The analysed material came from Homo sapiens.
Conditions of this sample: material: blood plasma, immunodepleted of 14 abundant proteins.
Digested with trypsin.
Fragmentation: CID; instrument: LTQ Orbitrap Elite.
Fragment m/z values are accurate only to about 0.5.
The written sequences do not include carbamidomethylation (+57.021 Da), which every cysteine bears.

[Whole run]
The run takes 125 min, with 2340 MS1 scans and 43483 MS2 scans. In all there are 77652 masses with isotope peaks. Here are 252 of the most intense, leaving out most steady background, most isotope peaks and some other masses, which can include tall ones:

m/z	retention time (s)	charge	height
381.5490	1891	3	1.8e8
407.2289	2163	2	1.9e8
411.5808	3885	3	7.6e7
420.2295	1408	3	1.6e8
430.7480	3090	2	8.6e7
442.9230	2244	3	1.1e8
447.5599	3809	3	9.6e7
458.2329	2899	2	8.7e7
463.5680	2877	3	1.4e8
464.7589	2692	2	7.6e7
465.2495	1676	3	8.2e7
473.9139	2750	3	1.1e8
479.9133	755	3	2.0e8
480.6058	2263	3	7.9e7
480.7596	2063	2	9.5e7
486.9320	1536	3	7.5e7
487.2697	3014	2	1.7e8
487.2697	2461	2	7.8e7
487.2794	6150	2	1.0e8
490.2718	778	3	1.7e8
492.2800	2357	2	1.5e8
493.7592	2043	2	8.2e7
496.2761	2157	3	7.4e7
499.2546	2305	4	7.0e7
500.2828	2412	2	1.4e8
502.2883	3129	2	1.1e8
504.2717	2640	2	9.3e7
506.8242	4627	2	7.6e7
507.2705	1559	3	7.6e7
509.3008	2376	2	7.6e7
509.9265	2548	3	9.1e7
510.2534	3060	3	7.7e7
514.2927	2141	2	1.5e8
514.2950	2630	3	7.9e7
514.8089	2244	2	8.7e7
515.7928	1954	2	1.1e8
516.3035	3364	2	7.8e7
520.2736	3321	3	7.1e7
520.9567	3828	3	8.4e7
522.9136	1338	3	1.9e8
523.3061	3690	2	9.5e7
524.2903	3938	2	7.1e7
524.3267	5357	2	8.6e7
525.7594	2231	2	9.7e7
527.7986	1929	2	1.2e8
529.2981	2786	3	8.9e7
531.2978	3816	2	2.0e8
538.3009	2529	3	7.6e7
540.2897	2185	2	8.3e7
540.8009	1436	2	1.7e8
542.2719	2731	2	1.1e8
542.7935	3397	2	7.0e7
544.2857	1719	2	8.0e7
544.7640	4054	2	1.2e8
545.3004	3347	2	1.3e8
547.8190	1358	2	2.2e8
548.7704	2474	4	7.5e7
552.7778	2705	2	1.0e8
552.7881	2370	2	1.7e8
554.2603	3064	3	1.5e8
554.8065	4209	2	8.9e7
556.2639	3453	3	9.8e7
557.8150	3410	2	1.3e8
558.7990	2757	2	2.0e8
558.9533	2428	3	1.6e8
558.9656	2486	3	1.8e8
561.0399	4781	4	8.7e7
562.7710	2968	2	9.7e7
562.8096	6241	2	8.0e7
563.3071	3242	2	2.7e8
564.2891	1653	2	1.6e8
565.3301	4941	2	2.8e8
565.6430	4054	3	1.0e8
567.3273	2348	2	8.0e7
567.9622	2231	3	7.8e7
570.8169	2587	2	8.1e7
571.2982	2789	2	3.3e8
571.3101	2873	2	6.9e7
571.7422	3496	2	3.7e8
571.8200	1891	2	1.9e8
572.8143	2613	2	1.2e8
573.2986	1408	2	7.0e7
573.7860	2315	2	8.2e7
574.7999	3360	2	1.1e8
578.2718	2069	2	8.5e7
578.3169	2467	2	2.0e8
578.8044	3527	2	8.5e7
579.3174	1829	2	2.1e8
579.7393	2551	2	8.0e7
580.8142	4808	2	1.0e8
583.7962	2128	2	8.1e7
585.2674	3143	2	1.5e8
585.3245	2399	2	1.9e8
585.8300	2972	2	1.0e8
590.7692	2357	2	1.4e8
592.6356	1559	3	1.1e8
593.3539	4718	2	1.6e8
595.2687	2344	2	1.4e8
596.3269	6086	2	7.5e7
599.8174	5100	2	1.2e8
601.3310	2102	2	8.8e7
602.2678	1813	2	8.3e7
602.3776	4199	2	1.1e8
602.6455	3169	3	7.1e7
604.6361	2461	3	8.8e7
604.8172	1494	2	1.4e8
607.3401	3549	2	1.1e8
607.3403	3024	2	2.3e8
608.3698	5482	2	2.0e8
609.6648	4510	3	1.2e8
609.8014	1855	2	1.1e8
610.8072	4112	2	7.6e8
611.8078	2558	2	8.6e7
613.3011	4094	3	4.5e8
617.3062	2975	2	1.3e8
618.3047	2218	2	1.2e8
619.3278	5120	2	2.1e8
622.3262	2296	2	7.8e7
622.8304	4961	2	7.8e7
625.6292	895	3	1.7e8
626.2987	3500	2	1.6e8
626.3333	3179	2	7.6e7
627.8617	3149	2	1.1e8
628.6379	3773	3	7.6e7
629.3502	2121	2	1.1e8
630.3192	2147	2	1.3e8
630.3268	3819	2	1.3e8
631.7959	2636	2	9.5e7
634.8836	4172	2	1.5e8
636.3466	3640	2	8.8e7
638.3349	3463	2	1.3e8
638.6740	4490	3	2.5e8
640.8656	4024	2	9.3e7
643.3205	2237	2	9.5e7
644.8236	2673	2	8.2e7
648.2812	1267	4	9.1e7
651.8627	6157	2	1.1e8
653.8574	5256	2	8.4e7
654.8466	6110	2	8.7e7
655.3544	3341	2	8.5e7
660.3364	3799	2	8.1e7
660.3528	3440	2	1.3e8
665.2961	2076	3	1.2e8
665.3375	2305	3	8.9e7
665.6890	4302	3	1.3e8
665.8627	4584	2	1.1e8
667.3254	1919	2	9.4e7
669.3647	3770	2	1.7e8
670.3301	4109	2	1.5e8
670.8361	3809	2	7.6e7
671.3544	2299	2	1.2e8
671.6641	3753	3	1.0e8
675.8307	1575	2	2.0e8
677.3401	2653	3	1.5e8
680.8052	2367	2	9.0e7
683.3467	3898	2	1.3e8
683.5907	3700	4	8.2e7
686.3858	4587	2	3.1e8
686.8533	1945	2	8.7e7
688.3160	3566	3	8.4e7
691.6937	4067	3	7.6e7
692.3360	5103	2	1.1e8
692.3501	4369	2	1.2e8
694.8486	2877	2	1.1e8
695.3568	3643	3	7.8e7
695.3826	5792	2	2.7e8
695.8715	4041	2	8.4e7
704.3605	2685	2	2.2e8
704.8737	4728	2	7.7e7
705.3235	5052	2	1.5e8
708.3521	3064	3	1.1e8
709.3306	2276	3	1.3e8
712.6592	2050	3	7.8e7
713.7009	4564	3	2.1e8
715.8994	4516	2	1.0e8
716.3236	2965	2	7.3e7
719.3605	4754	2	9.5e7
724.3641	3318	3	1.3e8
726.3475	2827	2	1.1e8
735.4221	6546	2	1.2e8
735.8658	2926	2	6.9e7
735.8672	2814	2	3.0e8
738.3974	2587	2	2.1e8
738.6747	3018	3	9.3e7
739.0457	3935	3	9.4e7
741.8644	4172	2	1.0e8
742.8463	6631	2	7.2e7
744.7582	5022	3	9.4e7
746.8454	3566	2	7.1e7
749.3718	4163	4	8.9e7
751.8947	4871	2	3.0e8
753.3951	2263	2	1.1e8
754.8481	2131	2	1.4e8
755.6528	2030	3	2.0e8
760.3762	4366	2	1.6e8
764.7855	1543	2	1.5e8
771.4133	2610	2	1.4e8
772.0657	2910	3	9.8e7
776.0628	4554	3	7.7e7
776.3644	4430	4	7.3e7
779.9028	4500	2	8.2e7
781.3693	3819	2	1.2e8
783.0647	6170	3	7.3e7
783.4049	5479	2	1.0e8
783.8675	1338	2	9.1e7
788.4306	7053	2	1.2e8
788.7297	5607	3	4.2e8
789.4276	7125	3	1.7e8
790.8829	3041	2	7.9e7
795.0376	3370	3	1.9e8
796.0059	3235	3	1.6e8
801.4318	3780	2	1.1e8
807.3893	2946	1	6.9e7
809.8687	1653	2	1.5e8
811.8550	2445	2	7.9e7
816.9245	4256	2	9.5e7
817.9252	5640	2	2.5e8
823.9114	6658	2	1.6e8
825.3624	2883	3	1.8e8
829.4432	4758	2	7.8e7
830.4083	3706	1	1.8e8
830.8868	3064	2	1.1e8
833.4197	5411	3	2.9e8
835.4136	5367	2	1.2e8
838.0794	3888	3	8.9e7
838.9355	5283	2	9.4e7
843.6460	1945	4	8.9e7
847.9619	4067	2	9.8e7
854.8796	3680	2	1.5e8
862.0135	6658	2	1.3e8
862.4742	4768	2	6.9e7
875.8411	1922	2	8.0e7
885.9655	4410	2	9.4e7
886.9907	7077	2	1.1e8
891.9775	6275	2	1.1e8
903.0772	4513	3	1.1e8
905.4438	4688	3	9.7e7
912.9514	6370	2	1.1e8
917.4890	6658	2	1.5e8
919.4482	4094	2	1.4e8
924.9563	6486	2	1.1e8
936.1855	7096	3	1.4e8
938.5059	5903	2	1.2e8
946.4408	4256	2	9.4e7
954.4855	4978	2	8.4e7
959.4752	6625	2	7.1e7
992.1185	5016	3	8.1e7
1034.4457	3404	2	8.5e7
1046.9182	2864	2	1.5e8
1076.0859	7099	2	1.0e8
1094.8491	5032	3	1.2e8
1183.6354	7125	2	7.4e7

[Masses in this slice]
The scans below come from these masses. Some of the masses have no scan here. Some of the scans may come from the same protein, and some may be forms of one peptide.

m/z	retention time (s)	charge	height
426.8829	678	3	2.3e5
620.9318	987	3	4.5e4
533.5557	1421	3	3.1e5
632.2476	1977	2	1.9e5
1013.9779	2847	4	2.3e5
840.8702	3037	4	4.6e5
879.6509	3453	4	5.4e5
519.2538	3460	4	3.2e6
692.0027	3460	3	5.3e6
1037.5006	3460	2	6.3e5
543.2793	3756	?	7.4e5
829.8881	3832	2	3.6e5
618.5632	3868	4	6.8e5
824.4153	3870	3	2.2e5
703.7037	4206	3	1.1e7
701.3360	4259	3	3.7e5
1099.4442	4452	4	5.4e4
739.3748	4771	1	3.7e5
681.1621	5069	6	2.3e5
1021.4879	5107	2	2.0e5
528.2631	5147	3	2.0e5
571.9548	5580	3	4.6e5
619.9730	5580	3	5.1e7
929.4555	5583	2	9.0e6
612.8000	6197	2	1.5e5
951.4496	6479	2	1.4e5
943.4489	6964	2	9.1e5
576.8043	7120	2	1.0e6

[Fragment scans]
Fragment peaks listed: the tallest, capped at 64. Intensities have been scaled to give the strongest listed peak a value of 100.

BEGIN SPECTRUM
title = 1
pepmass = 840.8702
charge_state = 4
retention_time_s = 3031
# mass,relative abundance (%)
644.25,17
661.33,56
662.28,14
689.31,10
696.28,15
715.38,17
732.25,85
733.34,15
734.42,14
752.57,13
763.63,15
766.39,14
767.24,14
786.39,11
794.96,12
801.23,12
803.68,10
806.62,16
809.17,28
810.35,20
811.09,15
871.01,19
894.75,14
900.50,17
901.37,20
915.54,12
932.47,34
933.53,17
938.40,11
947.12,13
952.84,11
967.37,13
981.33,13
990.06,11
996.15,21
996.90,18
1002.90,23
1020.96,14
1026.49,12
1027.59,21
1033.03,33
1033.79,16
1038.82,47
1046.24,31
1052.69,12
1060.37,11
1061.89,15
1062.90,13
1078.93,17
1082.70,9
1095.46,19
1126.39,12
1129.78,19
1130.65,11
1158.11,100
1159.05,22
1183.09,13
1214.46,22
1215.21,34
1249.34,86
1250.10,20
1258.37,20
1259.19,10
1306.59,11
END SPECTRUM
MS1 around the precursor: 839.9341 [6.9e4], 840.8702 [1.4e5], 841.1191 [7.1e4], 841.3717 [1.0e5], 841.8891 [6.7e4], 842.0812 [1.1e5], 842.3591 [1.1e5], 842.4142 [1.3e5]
Labelled peaks:
y5+ 661.33
y6+ 732.25
y8+ 932.47
y14++ 786.39
y26+++ 1038.82
b17++ 1078.93
b18++ 1129.78
b19++ 1158.11
b20++ 1214.46
b21++ 1258.37
b21-H2O++ 1249.34
y5+ isotope 662.28
y6+ isotope 733.34
y8+ isotope 933.53
Plausible peptides:
1. M(ox)VQEQCCHSQLEELHCATGISLANEQDR at M+1: highly likely

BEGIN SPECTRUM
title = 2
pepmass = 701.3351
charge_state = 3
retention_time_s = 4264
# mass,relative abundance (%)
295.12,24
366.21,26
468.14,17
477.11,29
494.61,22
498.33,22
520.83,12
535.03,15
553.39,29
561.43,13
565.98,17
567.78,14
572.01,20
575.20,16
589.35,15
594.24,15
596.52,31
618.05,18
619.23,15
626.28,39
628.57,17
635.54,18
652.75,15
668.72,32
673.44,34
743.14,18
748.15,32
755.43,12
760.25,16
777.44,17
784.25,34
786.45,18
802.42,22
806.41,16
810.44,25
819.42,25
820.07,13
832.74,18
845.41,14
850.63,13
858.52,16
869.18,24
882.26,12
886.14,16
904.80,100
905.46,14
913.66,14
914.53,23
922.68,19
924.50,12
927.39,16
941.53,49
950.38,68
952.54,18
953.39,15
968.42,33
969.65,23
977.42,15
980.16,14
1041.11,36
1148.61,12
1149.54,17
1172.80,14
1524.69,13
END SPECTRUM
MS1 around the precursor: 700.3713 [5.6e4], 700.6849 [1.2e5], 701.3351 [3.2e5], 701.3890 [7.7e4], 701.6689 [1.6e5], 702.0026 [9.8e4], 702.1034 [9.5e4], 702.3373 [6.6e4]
Labelled peaks:
y6+ 673.44
y7+ 786.45
y8+ 914.53
y11++ 668.72
y14++ 819.42
y15++ 869.18
y16++ 904.80
b2+ 295.12
b3+ 366.21
b5+ 594.24
b16++ 950.38
y14-H2O++ 810.44
b13-H2O+ 1524.69
Plausible peptides:
1. (fo)-EHAVEGDCDFQLLKLDGK: highly likely

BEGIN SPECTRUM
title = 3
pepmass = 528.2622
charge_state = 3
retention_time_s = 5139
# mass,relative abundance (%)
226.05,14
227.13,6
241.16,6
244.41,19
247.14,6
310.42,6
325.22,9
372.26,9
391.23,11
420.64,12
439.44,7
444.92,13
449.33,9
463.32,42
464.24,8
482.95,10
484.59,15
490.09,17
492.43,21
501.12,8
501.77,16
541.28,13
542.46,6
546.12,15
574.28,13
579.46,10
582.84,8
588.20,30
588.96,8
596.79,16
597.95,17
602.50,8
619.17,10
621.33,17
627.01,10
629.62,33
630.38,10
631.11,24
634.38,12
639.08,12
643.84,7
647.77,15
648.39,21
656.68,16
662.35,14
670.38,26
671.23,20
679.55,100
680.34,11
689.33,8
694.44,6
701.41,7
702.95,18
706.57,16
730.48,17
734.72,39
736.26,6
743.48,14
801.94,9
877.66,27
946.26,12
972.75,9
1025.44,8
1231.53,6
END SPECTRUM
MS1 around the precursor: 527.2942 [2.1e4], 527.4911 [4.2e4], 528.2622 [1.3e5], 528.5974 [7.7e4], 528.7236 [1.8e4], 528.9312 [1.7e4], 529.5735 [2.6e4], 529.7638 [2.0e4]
Labelled peaks:
y2+ 244.41
y3+ 391.23
y4+ 492.43
y4++ 247.14
y5+ 629.62
y6+ 730.48
y7+ 877.66
y7++ 439.44
y10+++ 420.64
y11++ 679.55
y12++ 743.48
b3+ 325.22
b6+ 706.57
y12-H2O++ 734.72
b10-H2O++ 588.20
b11++ or y11-H2O++ 670.38
Plausible peptides:
1. PQVSM(ox)FFTHTFPK: almost certain

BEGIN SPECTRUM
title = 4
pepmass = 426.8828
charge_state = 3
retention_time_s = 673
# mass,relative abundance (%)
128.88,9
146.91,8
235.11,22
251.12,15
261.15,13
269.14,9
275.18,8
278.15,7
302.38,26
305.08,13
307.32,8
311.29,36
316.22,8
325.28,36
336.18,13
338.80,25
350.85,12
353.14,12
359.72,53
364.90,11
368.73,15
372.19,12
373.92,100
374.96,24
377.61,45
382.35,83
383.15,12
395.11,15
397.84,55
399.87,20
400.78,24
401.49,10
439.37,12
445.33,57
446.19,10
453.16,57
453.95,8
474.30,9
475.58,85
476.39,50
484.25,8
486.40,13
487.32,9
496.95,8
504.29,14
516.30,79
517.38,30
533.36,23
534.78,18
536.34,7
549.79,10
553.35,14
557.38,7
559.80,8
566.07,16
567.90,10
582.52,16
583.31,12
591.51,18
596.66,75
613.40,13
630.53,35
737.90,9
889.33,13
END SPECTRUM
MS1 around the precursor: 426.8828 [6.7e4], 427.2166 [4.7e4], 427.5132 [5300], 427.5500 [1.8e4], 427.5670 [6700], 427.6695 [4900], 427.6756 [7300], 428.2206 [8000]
Labelled peaks:
y1+ 146.91
y2+ 261.15
y4+ 445.33
y5+ 516.30
y6+ 630.53
y10++ 591.51
b2+ 235.11
b3+ 372.19
b4+ 486.40
b5++ 325.28
b6++ 382.35
b8++ 453.16
y4+ isotope 446.19
y5+ isotope 517.38
Plausible peptides:
1. PHHNYNAAINK: almost certain

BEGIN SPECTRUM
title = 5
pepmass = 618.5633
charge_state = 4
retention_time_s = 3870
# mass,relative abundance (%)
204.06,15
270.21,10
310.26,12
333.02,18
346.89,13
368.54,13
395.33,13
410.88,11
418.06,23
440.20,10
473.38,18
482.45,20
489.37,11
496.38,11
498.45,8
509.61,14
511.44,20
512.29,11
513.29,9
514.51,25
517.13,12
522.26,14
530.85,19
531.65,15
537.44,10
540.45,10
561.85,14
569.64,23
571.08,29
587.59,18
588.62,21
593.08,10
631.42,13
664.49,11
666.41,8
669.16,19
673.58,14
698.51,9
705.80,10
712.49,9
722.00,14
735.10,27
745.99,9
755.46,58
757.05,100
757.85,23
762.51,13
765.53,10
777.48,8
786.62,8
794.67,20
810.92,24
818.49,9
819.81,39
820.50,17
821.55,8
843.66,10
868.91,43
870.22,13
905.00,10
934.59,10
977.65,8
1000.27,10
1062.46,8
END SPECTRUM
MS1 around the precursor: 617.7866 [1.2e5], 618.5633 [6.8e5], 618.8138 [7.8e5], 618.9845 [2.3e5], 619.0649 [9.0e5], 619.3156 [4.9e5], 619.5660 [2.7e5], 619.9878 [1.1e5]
Against scan 2, this peptide measures about 369.24 Da heavier. The peaks in common include that scan's y6+, y7+, y11++, y14++ and y15++. Moved by the same mass: that scan's b2+ to 664.49 (b5+ here).
Labelled peaks:
y2+ 204.06
y6+ 673.58
y7+ 786.62
y11++ 669.16
y14++ 819.81
y15++ 868.91
b2+ 270.21
b5+ 664.49
b8++ 482.45
b12++ 705.80
b14++ 843.66
b19+++ 757.05
Plausible peptides:
1. (fo)-QLKEHAVEGDCDFQLLKLDGK: highly likely

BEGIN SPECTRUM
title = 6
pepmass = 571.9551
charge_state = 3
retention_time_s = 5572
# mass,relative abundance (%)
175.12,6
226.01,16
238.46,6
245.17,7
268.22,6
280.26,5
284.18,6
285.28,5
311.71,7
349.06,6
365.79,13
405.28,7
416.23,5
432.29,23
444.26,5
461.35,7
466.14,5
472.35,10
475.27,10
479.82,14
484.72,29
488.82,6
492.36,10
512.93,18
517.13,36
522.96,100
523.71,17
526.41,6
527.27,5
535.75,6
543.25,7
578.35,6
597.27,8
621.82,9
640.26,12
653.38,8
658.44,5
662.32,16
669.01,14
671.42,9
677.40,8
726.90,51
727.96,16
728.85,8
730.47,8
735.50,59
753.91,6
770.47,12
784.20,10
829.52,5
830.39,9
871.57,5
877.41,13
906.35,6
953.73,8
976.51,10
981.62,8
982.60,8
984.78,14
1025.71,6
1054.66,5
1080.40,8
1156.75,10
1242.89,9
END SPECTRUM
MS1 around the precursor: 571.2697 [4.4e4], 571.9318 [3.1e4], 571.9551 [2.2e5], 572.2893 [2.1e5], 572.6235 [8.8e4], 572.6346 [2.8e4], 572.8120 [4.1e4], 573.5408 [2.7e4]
Relative to scan 3, the neutral mass is about 131.08 Da heavier. The peaks in common include that scan's y4+, y6+ and y7+.
Labelled peaks:
y4+ 492.36
y6+ 730.47
y6++ 365.79
y7+ 877.41
y8++ 512.93
y9++ 578.35
y10+ 1242.89
y10++ 621.82
y11++ 671.42
y12++ 735.50
y13++ 784.20
y13+++ 522.96
b2+ 245.17
b4+ 472.35
b8+ 984.78
b9++ 543.25
y4-NH3+ 475.27
y13-H2O+++ 517.13
b11-H2O++ 653.38
Plausible peptides:
1. FPQVSMFFTHTFPK: almost certain

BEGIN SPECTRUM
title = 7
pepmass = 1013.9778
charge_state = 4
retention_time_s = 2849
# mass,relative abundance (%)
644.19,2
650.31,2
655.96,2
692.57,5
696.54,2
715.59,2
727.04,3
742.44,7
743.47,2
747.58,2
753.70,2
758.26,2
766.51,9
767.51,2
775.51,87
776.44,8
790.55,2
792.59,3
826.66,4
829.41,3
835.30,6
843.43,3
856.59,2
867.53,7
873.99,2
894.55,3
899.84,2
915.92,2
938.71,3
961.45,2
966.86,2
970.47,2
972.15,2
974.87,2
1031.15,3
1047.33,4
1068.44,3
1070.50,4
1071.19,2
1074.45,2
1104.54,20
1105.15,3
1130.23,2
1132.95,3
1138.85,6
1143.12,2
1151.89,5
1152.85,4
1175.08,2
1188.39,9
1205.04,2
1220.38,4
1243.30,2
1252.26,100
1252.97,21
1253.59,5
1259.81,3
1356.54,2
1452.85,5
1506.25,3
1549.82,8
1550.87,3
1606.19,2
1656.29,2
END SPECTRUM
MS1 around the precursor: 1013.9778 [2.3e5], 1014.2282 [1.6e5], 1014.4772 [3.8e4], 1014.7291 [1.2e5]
Labelled peaks:
y6+ 742.44
y7+ 843.43
y13+ 1452.85
y13++ 727.04
y14+ 1549.82
y14++ 775.51
b16++ 873.99
b18++ 966.86
b19++ 1031.15
b22++ 1188.39
b23++ 1252.26
b31+++ 1104.54
a7+ or y14-H2O++ 766.51
y6+ isotope 743.47
y14+ isotope 1550.87
Plausible peptides:
1. SLPM(ox)DHPDSSQHGPPFEGQSQVQPPPSQEATPLQQEK at M+1: highly likely

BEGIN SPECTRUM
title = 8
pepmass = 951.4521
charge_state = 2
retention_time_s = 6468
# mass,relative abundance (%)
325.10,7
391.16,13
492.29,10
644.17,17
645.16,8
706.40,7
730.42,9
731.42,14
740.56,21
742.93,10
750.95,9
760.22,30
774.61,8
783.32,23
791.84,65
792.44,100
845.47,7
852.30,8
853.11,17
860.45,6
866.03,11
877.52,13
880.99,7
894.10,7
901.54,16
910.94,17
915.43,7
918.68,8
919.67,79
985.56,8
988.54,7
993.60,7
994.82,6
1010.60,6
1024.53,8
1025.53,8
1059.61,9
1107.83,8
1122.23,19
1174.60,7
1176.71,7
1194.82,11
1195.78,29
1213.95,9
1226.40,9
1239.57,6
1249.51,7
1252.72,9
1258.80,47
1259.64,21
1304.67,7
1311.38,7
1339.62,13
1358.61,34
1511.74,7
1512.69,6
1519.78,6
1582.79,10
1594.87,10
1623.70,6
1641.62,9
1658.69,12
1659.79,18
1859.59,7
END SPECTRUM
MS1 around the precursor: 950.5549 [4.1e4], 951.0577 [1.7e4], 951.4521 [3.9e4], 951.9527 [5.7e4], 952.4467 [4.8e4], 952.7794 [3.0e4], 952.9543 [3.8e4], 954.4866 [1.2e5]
Compared with scan 3, the neutral mass is about 319.12 Da heavier. Shared peaks include that scan's y3+, y4+, y6+ and y7+. Shifted by that mass: that scan's b3+ to 644.17 (b6+ here), b6+ to 1025.53 (b9+ here).
Labelled peaks:
y3+ 391.16
y4+ 492.29
y6+ 730.42
y7+ 877.52
y8+ 1024.53
y10+ 1258.80
y13+ 1582.79
y13++ 791.84
y15++ 894.10
b6+ 644.17
b7+ 731.42
b9+ 1025.53
b13+ 1511.74
b14+ 1658.69
y11-H2O+ 1339.62
b14-NH3+ 1641.62
b6+ isotope 645.16
y10+ isotope 1259.64
b13+ isotope 1512.69
Plausible peptides:
1. (fo)-SGFPQVSM(ox)FFTHTFPK: highly likely

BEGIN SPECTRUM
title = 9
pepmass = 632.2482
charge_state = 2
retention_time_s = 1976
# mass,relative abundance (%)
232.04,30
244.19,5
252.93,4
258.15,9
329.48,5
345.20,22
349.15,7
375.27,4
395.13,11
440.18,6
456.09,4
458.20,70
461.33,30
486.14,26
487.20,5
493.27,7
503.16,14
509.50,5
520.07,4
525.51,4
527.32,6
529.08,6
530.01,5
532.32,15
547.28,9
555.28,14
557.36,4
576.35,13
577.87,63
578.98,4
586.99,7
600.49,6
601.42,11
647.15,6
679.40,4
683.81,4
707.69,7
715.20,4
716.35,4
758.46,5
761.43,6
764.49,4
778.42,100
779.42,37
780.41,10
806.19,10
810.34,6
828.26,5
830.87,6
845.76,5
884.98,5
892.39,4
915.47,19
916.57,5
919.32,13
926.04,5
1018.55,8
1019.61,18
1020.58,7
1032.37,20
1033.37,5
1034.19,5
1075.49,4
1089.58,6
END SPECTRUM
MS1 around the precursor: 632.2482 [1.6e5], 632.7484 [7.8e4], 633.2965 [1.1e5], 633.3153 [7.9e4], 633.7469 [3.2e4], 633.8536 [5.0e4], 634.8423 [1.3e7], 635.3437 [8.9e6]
Labelled peaks:
y2+ 232.04
y3+ 345.20
y6+ 778.42
y7+ 915.47
y8+ 1075.49
b2+ 349.15
b3+ 486.14
b5+ 806.19
b6+ 919.32
b7+ 1032.37
y5-NH3+ 601.42
y6-NH3+ 761.43
b3+ isotope 487.20
y6+ isotope 779.42
y7+ isotope 916.57
b7+ isotope 1033.37
Plausible peptides:
1. (fo)-CCHCCLLGR: highly likely

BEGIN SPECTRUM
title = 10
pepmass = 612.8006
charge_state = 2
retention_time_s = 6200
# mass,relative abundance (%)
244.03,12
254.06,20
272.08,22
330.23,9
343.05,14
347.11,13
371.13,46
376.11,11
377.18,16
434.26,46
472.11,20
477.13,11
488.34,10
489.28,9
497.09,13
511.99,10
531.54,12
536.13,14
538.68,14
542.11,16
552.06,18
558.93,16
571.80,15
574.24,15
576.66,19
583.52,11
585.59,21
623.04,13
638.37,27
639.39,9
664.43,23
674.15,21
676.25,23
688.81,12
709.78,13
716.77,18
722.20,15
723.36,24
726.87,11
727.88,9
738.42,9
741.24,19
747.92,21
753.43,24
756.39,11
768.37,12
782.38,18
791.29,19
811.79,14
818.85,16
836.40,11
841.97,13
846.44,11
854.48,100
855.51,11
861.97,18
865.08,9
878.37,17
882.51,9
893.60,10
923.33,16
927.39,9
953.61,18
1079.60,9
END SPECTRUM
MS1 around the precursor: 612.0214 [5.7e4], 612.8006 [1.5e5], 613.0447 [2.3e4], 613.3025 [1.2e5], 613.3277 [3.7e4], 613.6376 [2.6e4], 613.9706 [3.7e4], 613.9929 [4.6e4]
Labelled peaks:
y3+ 347.11
y4+ 434.26
y6+ 638.37
y7+ 753.43
y7++ 377.18
y8+ 854.48
y9+ 953.61
b2+ 272.08
b3+ 371.13
b4+ 472.11
b7+ 791.29
b8+ 878.37
y3-NH3+ 330.23
y8-H2O+ 836.40
b2-H2O+ 254.06
a2+ 244.03
y6+ isotope 639.39
y8+ isotope 855.51
Plausible peptides:
1. (fo)-GWVTDGFSSLK: highly likely

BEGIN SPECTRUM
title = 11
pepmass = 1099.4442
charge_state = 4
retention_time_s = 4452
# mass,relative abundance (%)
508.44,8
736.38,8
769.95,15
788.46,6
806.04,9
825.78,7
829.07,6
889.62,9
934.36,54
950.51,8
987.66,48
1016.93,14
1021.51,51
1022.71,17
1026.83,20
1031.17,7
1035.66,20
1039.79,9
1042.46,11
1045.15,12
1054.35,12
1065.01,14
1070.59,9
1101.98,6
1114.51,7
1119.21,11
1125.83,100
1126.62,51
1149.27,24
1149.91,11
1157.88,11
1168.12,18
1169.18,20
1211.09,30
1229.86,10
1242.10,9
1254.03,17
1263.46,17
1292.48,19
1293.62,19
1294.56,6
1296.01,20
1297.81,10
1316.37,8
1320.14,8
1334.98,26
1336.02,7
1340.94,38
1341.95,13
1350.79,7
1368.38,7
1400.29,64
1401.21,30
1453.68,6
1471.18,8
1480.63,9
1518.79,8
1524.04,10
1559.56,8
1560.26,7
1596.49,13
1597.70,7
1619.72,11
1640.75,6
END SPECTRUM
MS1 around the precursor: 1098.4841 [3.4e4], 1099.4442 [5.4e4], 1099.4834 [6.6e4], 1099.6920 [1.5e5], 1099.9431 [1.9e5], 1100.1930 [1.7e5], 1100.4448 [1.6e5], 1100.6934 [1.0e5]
Labelled peaks:
y4+ 508.44
y13++ 825.78
y23++ 1400.29
y25++ 1524.04
y26++ 1559.56
y26+++ 1039.79
y28+++ 1125.83
y30+++ 1168.12
y31+++ 1211.09
y32+++ 1254.03
y34+++ 1340.94
b8+ 950.51
b9+ 1021.51
b14+ 1596.49
b18++ 1042.46
b20++ 1157.88
y12-H2O+ 1518.79
y24-H2O++ 1471.18
Plausible peptides:
1. LYVPYEQGAPCASCPDN(deam)CDDGLCTNGCKYEDLYSNCK: less likely
2. LYVPYEQGAPCASCPDNCDDGLCTN(deam)GCKYEDLYSNCK: less likely
3. LYVPYEQGAPCASCPDNCDDGLCTNGCKYEDLYSNCK at M+1: less likely

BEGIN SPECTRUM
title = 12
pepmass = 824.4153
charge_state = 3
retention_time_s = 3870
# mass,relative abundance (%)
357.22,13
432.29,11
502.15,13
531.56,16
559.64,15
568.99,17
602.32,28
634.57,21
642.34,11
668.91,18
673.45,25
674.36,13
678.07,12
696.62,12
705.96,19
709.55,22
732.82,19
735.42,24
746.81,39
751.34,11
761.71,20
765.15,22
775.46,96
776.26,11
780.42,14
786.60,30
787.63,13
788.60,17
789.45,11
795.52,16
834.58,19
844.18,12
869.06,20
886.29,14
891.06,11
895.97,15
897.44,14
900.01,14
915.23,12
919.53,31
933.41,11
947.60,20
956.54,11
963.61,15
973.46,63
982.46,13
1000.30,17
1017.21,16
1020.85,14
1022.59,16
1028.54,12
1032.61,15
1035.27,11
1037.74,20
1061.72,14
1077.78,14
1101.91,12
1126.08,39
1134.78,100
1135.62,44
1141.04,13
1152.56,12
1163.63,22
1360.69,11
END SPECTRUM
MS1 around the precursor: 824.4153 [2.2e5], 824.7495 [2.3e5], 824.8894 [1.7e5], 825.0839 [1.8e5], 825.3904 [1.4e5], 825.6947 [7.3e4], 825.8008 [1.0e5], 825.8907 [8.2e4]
The same neutral mass as scan 5, at another charge and at about the same time. Shared peaks include that scan's b12++, y6+, y7+, y11++ and y15++.
Labelled peaks:
y4+ 432.29
y6+ 673.45
y7+ 786.60
y9+ 1061.72
y9++ 531.56
y11++ 668.91
y15++ 869.06
y17++ 973.46
y18++ 1037.74
y19++ 1101.91
b6+ 735.42
b8+ 963.61
b12++ 705.96
b15++ 900.01
b16++ 956.54
b17++ 1020.85
b19++ 1134.78
b15-H2O++ 891.06
b16-H2O++ 947.60
b7+ or b14-H2O++ 834.58
y6+ isotope 674.36
y7+ isotope 787.63
Plausible peptides:
1. (fo)-QLKEHAVEGDCDFQLLKLDGK: highly likely

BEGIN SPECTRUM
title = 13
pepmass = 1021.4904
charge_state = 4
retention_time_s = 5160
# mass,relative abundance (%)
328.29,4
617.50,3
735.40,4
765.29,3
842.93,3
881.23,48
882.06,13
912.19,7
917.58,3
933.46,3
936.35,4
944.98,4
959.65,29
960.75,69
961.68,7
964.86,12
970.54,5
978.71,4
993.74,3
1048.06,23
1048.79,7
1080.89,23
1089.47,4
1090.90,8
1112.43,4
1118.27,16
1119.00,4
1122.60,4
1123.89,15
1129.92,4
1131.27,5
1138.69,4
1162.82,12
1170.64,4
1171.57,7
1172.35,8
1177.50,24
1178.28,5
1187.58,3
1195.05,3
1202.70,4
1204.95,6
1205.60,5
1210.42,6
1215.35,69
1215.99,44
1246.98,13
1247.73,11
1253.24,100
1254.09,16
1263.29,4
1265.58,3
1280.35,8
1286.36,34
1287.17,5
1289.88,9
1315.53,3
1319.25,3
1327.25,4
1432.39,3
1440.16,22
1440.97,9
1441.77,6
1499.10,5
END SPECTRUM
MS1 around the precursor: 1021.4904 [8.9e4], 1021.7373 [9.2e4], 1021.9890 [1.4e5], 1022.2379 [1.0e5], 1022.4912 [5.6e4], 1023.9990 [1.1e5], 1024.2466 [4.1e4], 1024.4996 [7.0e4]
Labelled peaks:
y9+ 1122.60
y15++ 881.23
y25++ 1440.16
y28+++ 1080.89
y29+++ 1123.89
y31+++ 1215.35
b9+ 1089.47
b10-NH3+ 1187.58
y32-H2O+++ or y32-NH3+++ 1246.98
Plausible peptides:
1. NLVINCEVFDPQEHENINGVPPHLGHPFHWGGHER at M+1: less likely
2. NLVINCEVFDPQEHENIN(deam)GVPPHLGHPFHWGGHER: less likely
3. NLVINCEVFDPQEHEN(deam)INGVPPHLGHPFHWGGHER: less likely
4. N(deam)LVINCEVFDPQEHENINGVPPHLGHPFHWGGHER: less likely

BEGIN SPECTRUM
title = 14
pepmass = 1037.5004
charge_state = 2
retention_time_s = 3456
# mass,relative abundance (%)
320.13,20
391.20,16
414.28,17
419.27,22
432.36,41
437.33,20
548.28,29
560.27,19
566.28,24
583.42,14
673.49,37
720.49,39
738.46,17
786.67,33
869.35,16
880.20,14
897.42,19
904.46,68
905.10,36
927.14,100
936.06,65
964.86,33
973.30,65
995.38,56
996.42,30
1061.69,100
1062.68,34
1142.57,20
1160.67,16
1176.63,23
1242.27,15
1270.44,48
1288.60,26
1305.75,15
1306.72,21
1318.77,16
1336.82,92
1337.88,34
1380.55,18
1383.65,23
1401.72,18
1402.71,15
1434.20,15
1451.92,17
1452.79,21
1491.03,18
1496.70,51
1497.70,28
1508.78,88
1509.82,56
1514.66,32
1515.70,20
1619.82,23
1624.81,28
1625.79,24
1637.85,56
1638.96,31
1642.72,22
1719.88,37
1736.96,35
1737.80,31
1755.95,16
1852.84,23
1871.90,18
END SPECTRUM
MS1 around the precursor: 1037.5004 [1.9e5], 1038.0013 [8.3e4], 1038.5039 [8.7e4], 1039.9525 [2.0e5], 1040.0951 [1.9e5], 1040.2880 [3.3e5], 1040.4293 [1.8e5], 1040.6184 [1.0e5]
Relative to scan 2, the neutral mass is about 28.00 Da lighter. Shared peaks include scan 2's y6+, y7+ and y16++. Moved by the same mass, divided by the ion's charge: scan 2's b5+ to 566.28, b16++ to 936.06.
Labelled peaks:
y4+ 432.36
y5+ 560.27
y6+ 673.49
y7+ 786.67
y9+ 1061.69
y10+ 1176.63
y11+ 1336.82
y12+ 1451.92
y13+ 1508.78
y14+ 1637.85
y15+ 1736.96
y16++ 904.46
y17++ 973.30
b4+ 437.33
b5+ 566.28
b7+ 738.46
b11+ 1288.60
b12+ 1401.72
b13+ 1514.66
b14+ 1642.72
b15+ 1755.95
b16++ 936.06
y4-H2O+ 414.28
y11-H2O+ 1318.77
y14-H2O+ 1619.82
b3-H2O+ 320.13
b4-H2O+ 419.27
b5-H2O+ 548.28
b9-H2O+ 995.38
b10-H2O+ 1142.57
b12-H2O+ 1383.65
b13-H2O+ 1496.70
b14-H2O+ 1624.81
b16-H2O+ 1852.84
b9-H2O+ isotope 996.42
y9+ isotope 1062.68
y11+ isotope 1337.88
b12+ isotope 1402.71
y13+ isotope 1509.82
b13+ isotope 1515.70
y14+ isotope 1638.96
y15+ isotope 1737.80
Plausible peptides:
1. EHAVEGDCDFQLLKLDGK: almost certain

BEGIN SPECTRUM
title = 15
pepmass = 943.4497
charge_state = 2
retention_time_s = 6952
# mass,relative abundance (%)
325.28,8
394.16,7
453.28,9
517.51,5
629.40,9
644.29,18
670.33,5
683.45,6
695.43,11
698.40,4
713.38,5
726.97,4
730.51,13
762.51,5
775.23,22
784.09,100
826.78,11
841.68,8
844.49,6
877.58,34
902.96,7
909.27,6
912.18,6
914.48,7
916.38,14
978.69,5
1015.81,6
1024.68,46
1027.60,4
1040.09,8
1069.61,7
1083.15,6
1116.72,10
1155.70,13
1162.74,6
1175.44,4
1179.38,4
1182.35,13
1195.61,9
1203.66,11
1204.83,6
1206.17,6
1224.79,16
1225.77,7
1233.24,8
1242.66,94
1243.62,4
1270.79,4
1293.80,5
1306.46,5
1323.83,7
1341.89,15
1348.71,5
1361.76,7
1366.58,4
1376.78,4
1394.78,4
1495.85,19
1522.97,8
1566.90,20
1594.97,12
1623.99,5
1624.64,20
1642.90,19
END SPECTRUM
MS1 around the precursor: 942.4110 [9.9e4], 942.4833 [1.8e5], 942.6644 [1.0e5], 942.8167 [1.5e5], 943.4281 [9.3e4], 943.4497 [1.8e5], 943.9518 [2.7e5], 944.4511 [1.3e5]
Against scan 8, this peptide measures about 16.00 Da lighter. Recurring here: scan 8's b6+, y6+, y7+ and y8+. Moved by the same mass, divided by the ion's charge: that scan's b13+ to 1495.85, b14+ to 1642.90, y10+ to 1242.66, y13+ to 1566.90, y13++ to 784.09.
Labelled peaks:
y5+ 629.40
y6+ 730.51
y7+ 877.58
y8+ 1024.68
y9+ 1155.70
y10+ 1242.66
y11+ 1341.89
y13+ 1566.90
y13++ 784.09
b6+ 644.29
b12+ 1394.78
b13+ 1495.85
b14+ 1642.90
y10-H2O+ 1224.79
y11-H2O+ 1323.83
y13-H2O++ 775.23
b8-H2O+ 844.49
b12-H2O+ 1376.78
y10+ isotope 1243.62
Plausible peptides:
1. (fo)-SGFPQVSMFFTHTFPK: more likely than not
2. S(fo)GFPQVSMFFTHTFPK: less likely

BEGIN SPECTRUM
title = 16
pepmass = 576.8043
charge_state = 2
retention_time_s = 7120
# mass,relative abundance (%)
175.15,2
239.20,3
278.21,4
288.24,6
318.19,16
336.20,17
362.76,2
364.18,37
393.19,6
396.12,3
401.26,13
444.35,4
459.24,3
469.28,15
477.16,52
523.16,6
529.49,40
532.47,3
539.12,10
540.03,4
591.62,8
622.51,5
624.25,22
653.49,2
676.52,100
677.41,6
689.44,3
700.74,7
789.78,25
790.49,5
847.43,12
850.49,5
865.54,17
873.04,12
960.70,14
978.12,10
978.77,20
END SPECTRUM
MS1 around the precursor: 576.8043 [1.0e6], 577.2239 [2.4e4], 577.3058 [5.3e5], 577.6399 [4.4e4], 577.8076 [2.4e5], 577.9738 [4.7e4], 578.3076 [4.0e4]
Labelled peaks:
y1+ 175.15
y2+ 288.24
y3+ 401.26
y4+ 529.49
y5+ 676.52
y6+ 789.78
b3+ 364.18
b5+ 624.25
b7+ 865.54
b8+ 978.77
b4-H2O+ 459.24
b7-H2O+ 847.43
b8-H2O+ 960.70
a3+ 336.20
b4+ or y7++ 477.16
y5+ isotope 677.41
Plausible peptides:
1. (fo)-DGYLFQLLR: highly likely

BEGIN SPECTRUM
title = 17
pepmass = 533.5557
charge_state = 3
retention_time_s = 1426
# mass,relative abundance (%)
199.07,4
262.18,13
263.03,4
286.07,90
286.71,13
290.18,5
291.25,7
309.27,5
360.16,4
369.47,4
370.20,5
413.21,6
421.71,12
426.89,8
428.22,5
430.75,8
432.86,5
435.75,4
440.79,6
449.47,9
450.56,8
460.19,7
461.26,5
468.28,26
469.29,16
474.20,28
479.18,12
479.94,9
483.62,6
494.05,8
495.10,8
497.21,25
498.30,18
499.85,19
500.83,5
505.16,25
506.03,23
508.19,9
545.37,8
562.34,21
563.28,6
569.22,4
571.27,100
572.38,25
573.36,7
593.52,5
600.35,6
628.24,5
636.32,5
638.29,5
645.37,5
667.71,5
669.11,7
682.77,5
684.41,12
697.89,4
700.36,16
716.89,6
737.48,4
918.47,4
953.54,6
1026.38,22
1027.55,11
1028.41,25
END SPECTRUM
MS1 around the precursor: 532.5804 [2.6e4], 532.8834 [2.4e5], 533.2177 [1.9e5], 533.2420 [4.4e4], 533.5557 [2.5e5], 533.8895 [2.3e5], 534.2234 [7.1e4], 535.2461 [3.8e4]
Labelled peaks:
y2+ 262.18
y4+ 474.20
y5+ 571.27
y5++ 286.07
y6+ 700.36
y7++ 430.75
y9++ 545.37
b5++ 370.20
b7+ 1028.41
y3-NH3+ 360.16
y7-H2O++ 421.71
y8-H2O++ 479.18
y5+ isotope 572.38
Plausible peptides:
1. KYW(diox)NDCEPPDSR: more likely than not

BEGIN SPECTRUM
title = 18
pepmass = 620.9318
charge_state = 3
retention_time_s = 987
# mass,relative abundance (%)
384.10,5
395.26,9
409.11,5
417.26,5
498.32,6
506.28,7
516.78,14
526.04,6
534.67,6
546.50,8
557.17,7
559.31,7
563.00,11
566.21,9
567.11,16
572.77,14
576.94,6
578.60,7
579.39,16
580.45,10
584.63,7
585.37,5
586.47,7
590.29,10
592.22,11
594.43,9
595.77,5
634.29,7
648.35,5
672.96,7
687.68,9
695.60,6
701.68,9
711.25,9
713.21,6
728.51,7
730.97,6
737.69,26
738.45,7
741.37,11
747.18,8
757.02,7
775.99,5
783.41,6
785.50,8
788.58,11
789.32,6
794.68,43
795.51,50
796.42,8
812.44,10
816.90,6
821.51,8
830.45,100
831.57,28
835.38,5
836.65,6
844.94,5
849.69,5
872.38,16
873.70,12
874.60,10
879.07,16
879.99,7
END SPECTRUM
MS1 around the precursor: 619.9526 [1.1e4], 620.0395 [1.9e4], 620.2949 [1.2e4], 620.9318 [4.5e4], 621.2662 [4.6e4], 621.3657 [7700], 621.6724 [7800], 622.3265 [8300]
Labelled peaks:
y3+ 395.26
y6+ 785.50
y7+ 872.38
y8++ 516.78
y9++ 566.21
y12++ 737.69
y13++ 794.68
y14++ 830.45
y4-H2O+ 506.28
Plausible peptides:
1. NSADN(deam)KVVCSCTEGYR: highly likely

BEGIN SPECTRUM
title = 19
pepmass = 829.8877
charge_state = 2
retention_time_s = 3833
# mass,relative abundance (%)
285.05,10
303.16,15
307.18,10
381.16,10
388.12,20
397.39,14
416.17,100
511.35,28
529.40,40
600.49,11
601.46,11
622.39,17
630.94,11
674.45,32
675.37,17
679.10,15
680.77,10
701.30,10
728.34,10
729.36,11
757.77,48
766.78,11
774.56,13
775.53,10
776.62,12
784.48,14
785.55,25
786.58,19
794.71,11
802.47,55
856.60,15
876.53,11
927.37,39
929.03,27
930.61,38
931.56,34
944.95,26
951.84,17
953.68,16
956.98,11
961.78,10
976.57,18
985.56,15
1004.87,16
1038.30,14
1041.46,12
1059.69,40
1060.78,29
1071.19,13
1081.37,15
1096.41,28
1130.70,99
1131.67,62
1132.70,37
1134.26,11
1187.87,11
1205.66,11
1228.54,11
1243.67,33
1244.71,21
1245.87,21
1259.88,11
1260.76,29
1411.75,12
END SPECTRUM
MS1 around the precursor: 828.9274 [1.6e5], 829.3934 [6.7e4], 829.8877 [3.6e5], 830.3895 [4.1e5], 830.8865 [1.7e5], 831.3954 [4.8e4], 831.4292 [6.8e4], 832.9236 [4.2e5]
Labelled peaks:
y2+ 307.18
y5+ 674.45
y6+ 802.47
y7+ 930.61
y8+ 1059.69
y9+ 1130.70
y10+ 1243.67
y10++ 622.39
y11++ 679.10
b2+ 303.16
b3+ 416.17
b4+ 529.40
b5+ 600.49
b6+ 729.36
b8+ 985.56
b10+ 1205.66
y4+ or b4-H2O+ 511.35
y5+ isotope 675.37
y8+ isotope 1060.78
y9+ isotope 1131.67
y10+ isotope 1244.71
Plausible peptides:
1. (fo)-CNLLAEKQYGFCK: highly likely

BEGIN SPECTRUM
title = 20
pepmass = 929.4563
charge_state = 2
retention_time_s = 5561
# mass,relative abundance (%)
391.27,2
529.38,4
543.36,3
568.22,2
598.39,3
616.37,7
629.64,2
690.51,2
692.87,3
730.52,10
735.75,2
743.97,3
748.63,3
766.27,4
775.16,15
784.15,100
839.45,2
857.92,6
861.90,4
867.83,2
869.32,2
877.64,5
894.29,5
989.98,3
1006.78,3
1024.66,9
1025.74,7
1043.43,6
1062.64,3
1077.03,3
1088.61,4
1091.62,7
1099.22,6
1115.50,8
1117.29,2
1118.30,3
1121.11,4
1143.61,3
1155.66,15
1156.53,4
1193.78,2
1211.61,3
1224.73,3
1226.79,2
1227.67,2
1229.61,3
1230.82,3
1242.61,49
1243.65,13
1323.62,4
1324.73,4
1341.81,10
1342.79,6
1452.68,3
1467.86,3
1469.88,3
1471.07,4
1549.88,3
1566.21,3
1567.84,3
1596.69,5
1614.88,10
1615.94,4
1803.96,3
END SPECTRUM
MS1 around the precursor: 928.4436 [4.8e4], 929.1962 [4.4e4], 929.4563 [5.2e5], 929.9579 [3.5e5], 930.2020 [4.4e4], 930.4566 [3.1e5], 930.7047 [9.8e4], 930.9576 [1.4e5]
Compared with scan 6, this peptide measures about 144.05 Da heavier. Recurring here: that scan's y6+, y7+, y10+ and y13++. Shifted by that mass: that scan's b4+ to 616.37 (b6+ here).
Labelled peaks:
y3+ 391.27
y6+ 730.52
y7+ 877.64
y8+ 1024.66
y9+ 1155.66
y10+ 1242.61
y11+ 1341.81
y12+ 1469.88
y13++ 784.15
b6+ 616.37
b11+ 1229.61
b13+ 1467.86
b14+ 1614.88
y10-H2O+ 1224.73
y13-NH3+ 1549.88
y13-H2O++ 775.16
b6-H2O+ 598.39
b11-H2O+ 1211.61
y8+ isotope 1025.74
y9+ isotope 1156.53
y10+ isotope 1243.65
y11+ isotope 1342.79
b14+ isotope 1615.94
Plausible peptides:
1. SGFPQVSMFFTHTFPK: almost certain

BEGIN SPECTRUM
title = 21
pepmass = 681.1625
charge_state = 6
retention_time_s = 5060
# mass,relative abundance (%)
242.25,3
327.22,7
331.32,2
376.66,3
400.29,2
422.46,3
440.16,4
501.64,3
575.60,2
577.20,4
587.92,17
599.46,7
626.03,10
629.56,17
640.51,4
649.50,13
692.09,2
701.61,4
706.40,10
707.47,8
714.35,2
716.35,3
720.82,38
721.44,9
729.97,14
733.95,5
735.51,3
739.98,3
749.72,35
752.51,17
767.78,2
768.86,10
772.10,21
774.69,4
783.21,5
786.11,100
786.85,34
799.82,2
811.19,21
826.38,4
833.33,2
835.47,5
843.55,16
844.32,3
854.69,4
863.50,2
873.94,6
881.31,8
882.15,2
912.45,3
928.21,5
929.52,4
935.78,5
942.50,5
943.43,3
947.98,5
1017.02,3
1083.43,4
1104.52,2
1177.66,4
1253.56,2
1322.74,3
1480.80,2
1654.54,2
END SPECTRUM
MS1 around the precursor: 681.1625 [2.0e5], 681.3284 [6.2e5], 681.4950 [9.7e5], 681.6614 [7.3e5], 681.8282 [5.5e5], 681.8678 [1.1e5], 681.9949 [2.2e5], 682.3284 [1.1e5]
Labelled peaks:
y15++ 881.31
b3+ 327.22
b6+ 714.35
b7+ 843.55
b8+ 942.50
b18++ 1083.43
b26++ 1480.80
y9-H2O+ 1104.52
b7-NH3+ 826.38
y12-H2O++ or b12-H2O++ 706.40
b8+ isotope 943.43
Plausible peptides:
1. NLVINCEVFDPQEHENINGVPPHLGHPFHWGGHER: highly likely

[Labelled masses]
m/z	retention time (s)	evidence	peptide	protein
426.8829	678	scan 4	PHHNYNAAINK	F9
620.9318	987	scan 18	NSADN(deam)KVVCSCTEGYR	F9
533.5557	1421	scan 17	KYW(diox)NDCEPPDSR (uncertain)	HRG, if the peptide is right
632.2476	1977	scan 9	(fo)-CCHCCLLGR	FBLN1
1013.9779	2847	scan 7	SLPM(ox)DHPDSSQHGPPFEGQSQVQPPPSQEATPLQQEK at M+1	ECM1
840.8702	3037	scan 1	M(ox)VQEQCCHSQLEELHCATGISLANEQDR at M+1	FBLN1
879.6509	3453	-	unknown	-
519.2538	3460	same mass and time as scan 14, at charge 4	EHAVEGDCDFQLLKLDGK	AHSG
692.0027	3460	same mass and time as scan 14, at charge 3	EHAVEGDCDFQLLKLDGK	AHSG
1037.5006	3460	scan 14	EHAVEGDCDFQLLKLDGK	AHSG
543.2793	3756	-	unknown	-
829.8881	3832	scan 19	(fo)-CNLLAEKQYGFCK	AHSG
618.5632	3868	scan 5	(fo)-QLKEHAVEGDCDFQLLKLDGK	AHSG
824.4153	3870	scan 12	(fo)-QLKEHAVEGDCDFQLLKLDGK	AHSG
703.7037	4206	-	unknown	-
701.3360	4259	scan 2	(fo)-EHAVEGDCDFQLLKLDGK	AHSG
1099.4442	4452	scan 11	LYVPYEQGAPCASCPDN(deam)CDDGLCTNGCKYEDLYSNCK (only a guess)	CRISP3, if the peptide is right
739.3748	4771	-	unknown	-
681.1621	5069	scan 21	NLVINCEVFDPQEHENINGVPPHLGHPFHWGGHER	HRG
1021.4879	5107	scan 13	NLVINCEVFDPQEHENINGVPPHLGHPFHWGGHER at M+1 (modification uncertain)	HRG
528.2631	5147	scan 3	PQVSM(ox)FFTHTFPK	HRG
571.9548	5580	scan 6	FPQVSMFFTHTFPK	HRG
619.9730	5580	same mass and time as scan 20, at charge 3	SGFPQVSMFFTHTFPK	HRG
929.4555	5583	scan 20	SGFPQVSMFFTHTFPK	HRG
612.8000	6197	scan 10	(fo)-GWVTDGFSSLK	APOC3
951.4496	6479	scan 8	(fo)-SGFPQVSM(ox)FFTHTFPK	HRG
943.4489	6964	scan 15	(fo)-SGFPQVSMFFTHTFPK (uncertain)	HRG, if the peptide is right
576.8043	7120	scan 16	(fo)-DGYLFQLLR	HRG

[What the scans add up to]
- Scans 1 and 9: 2 peptides of Fibulin-1 (FBLN1, P23142). These scans cover residues 63-90 and 109-117 of its 703 residues.
- Scans 2, 5, 12, 14 and 19: 3 peptides of Alpha-2-HS-glycoprotein (AHSG, P02765). These scans cover residues 104-124 and 219-231 of its 367 residues.
- Scans 3, 6, 8, 13, 16, 20 and 21: 5 peptides of Histidine-rich glycoprotein (HRG, P04196). These scans cover residues 44-52, 236-270 and 510-525 of its 525 residues. Scans 15 and 17 may belong here too.
- Scans 4 and 18: 2 peptides of Coagulation factor IX (F9, P00740). These scans cover residues 147-162 and 301-311 of its 461 residues.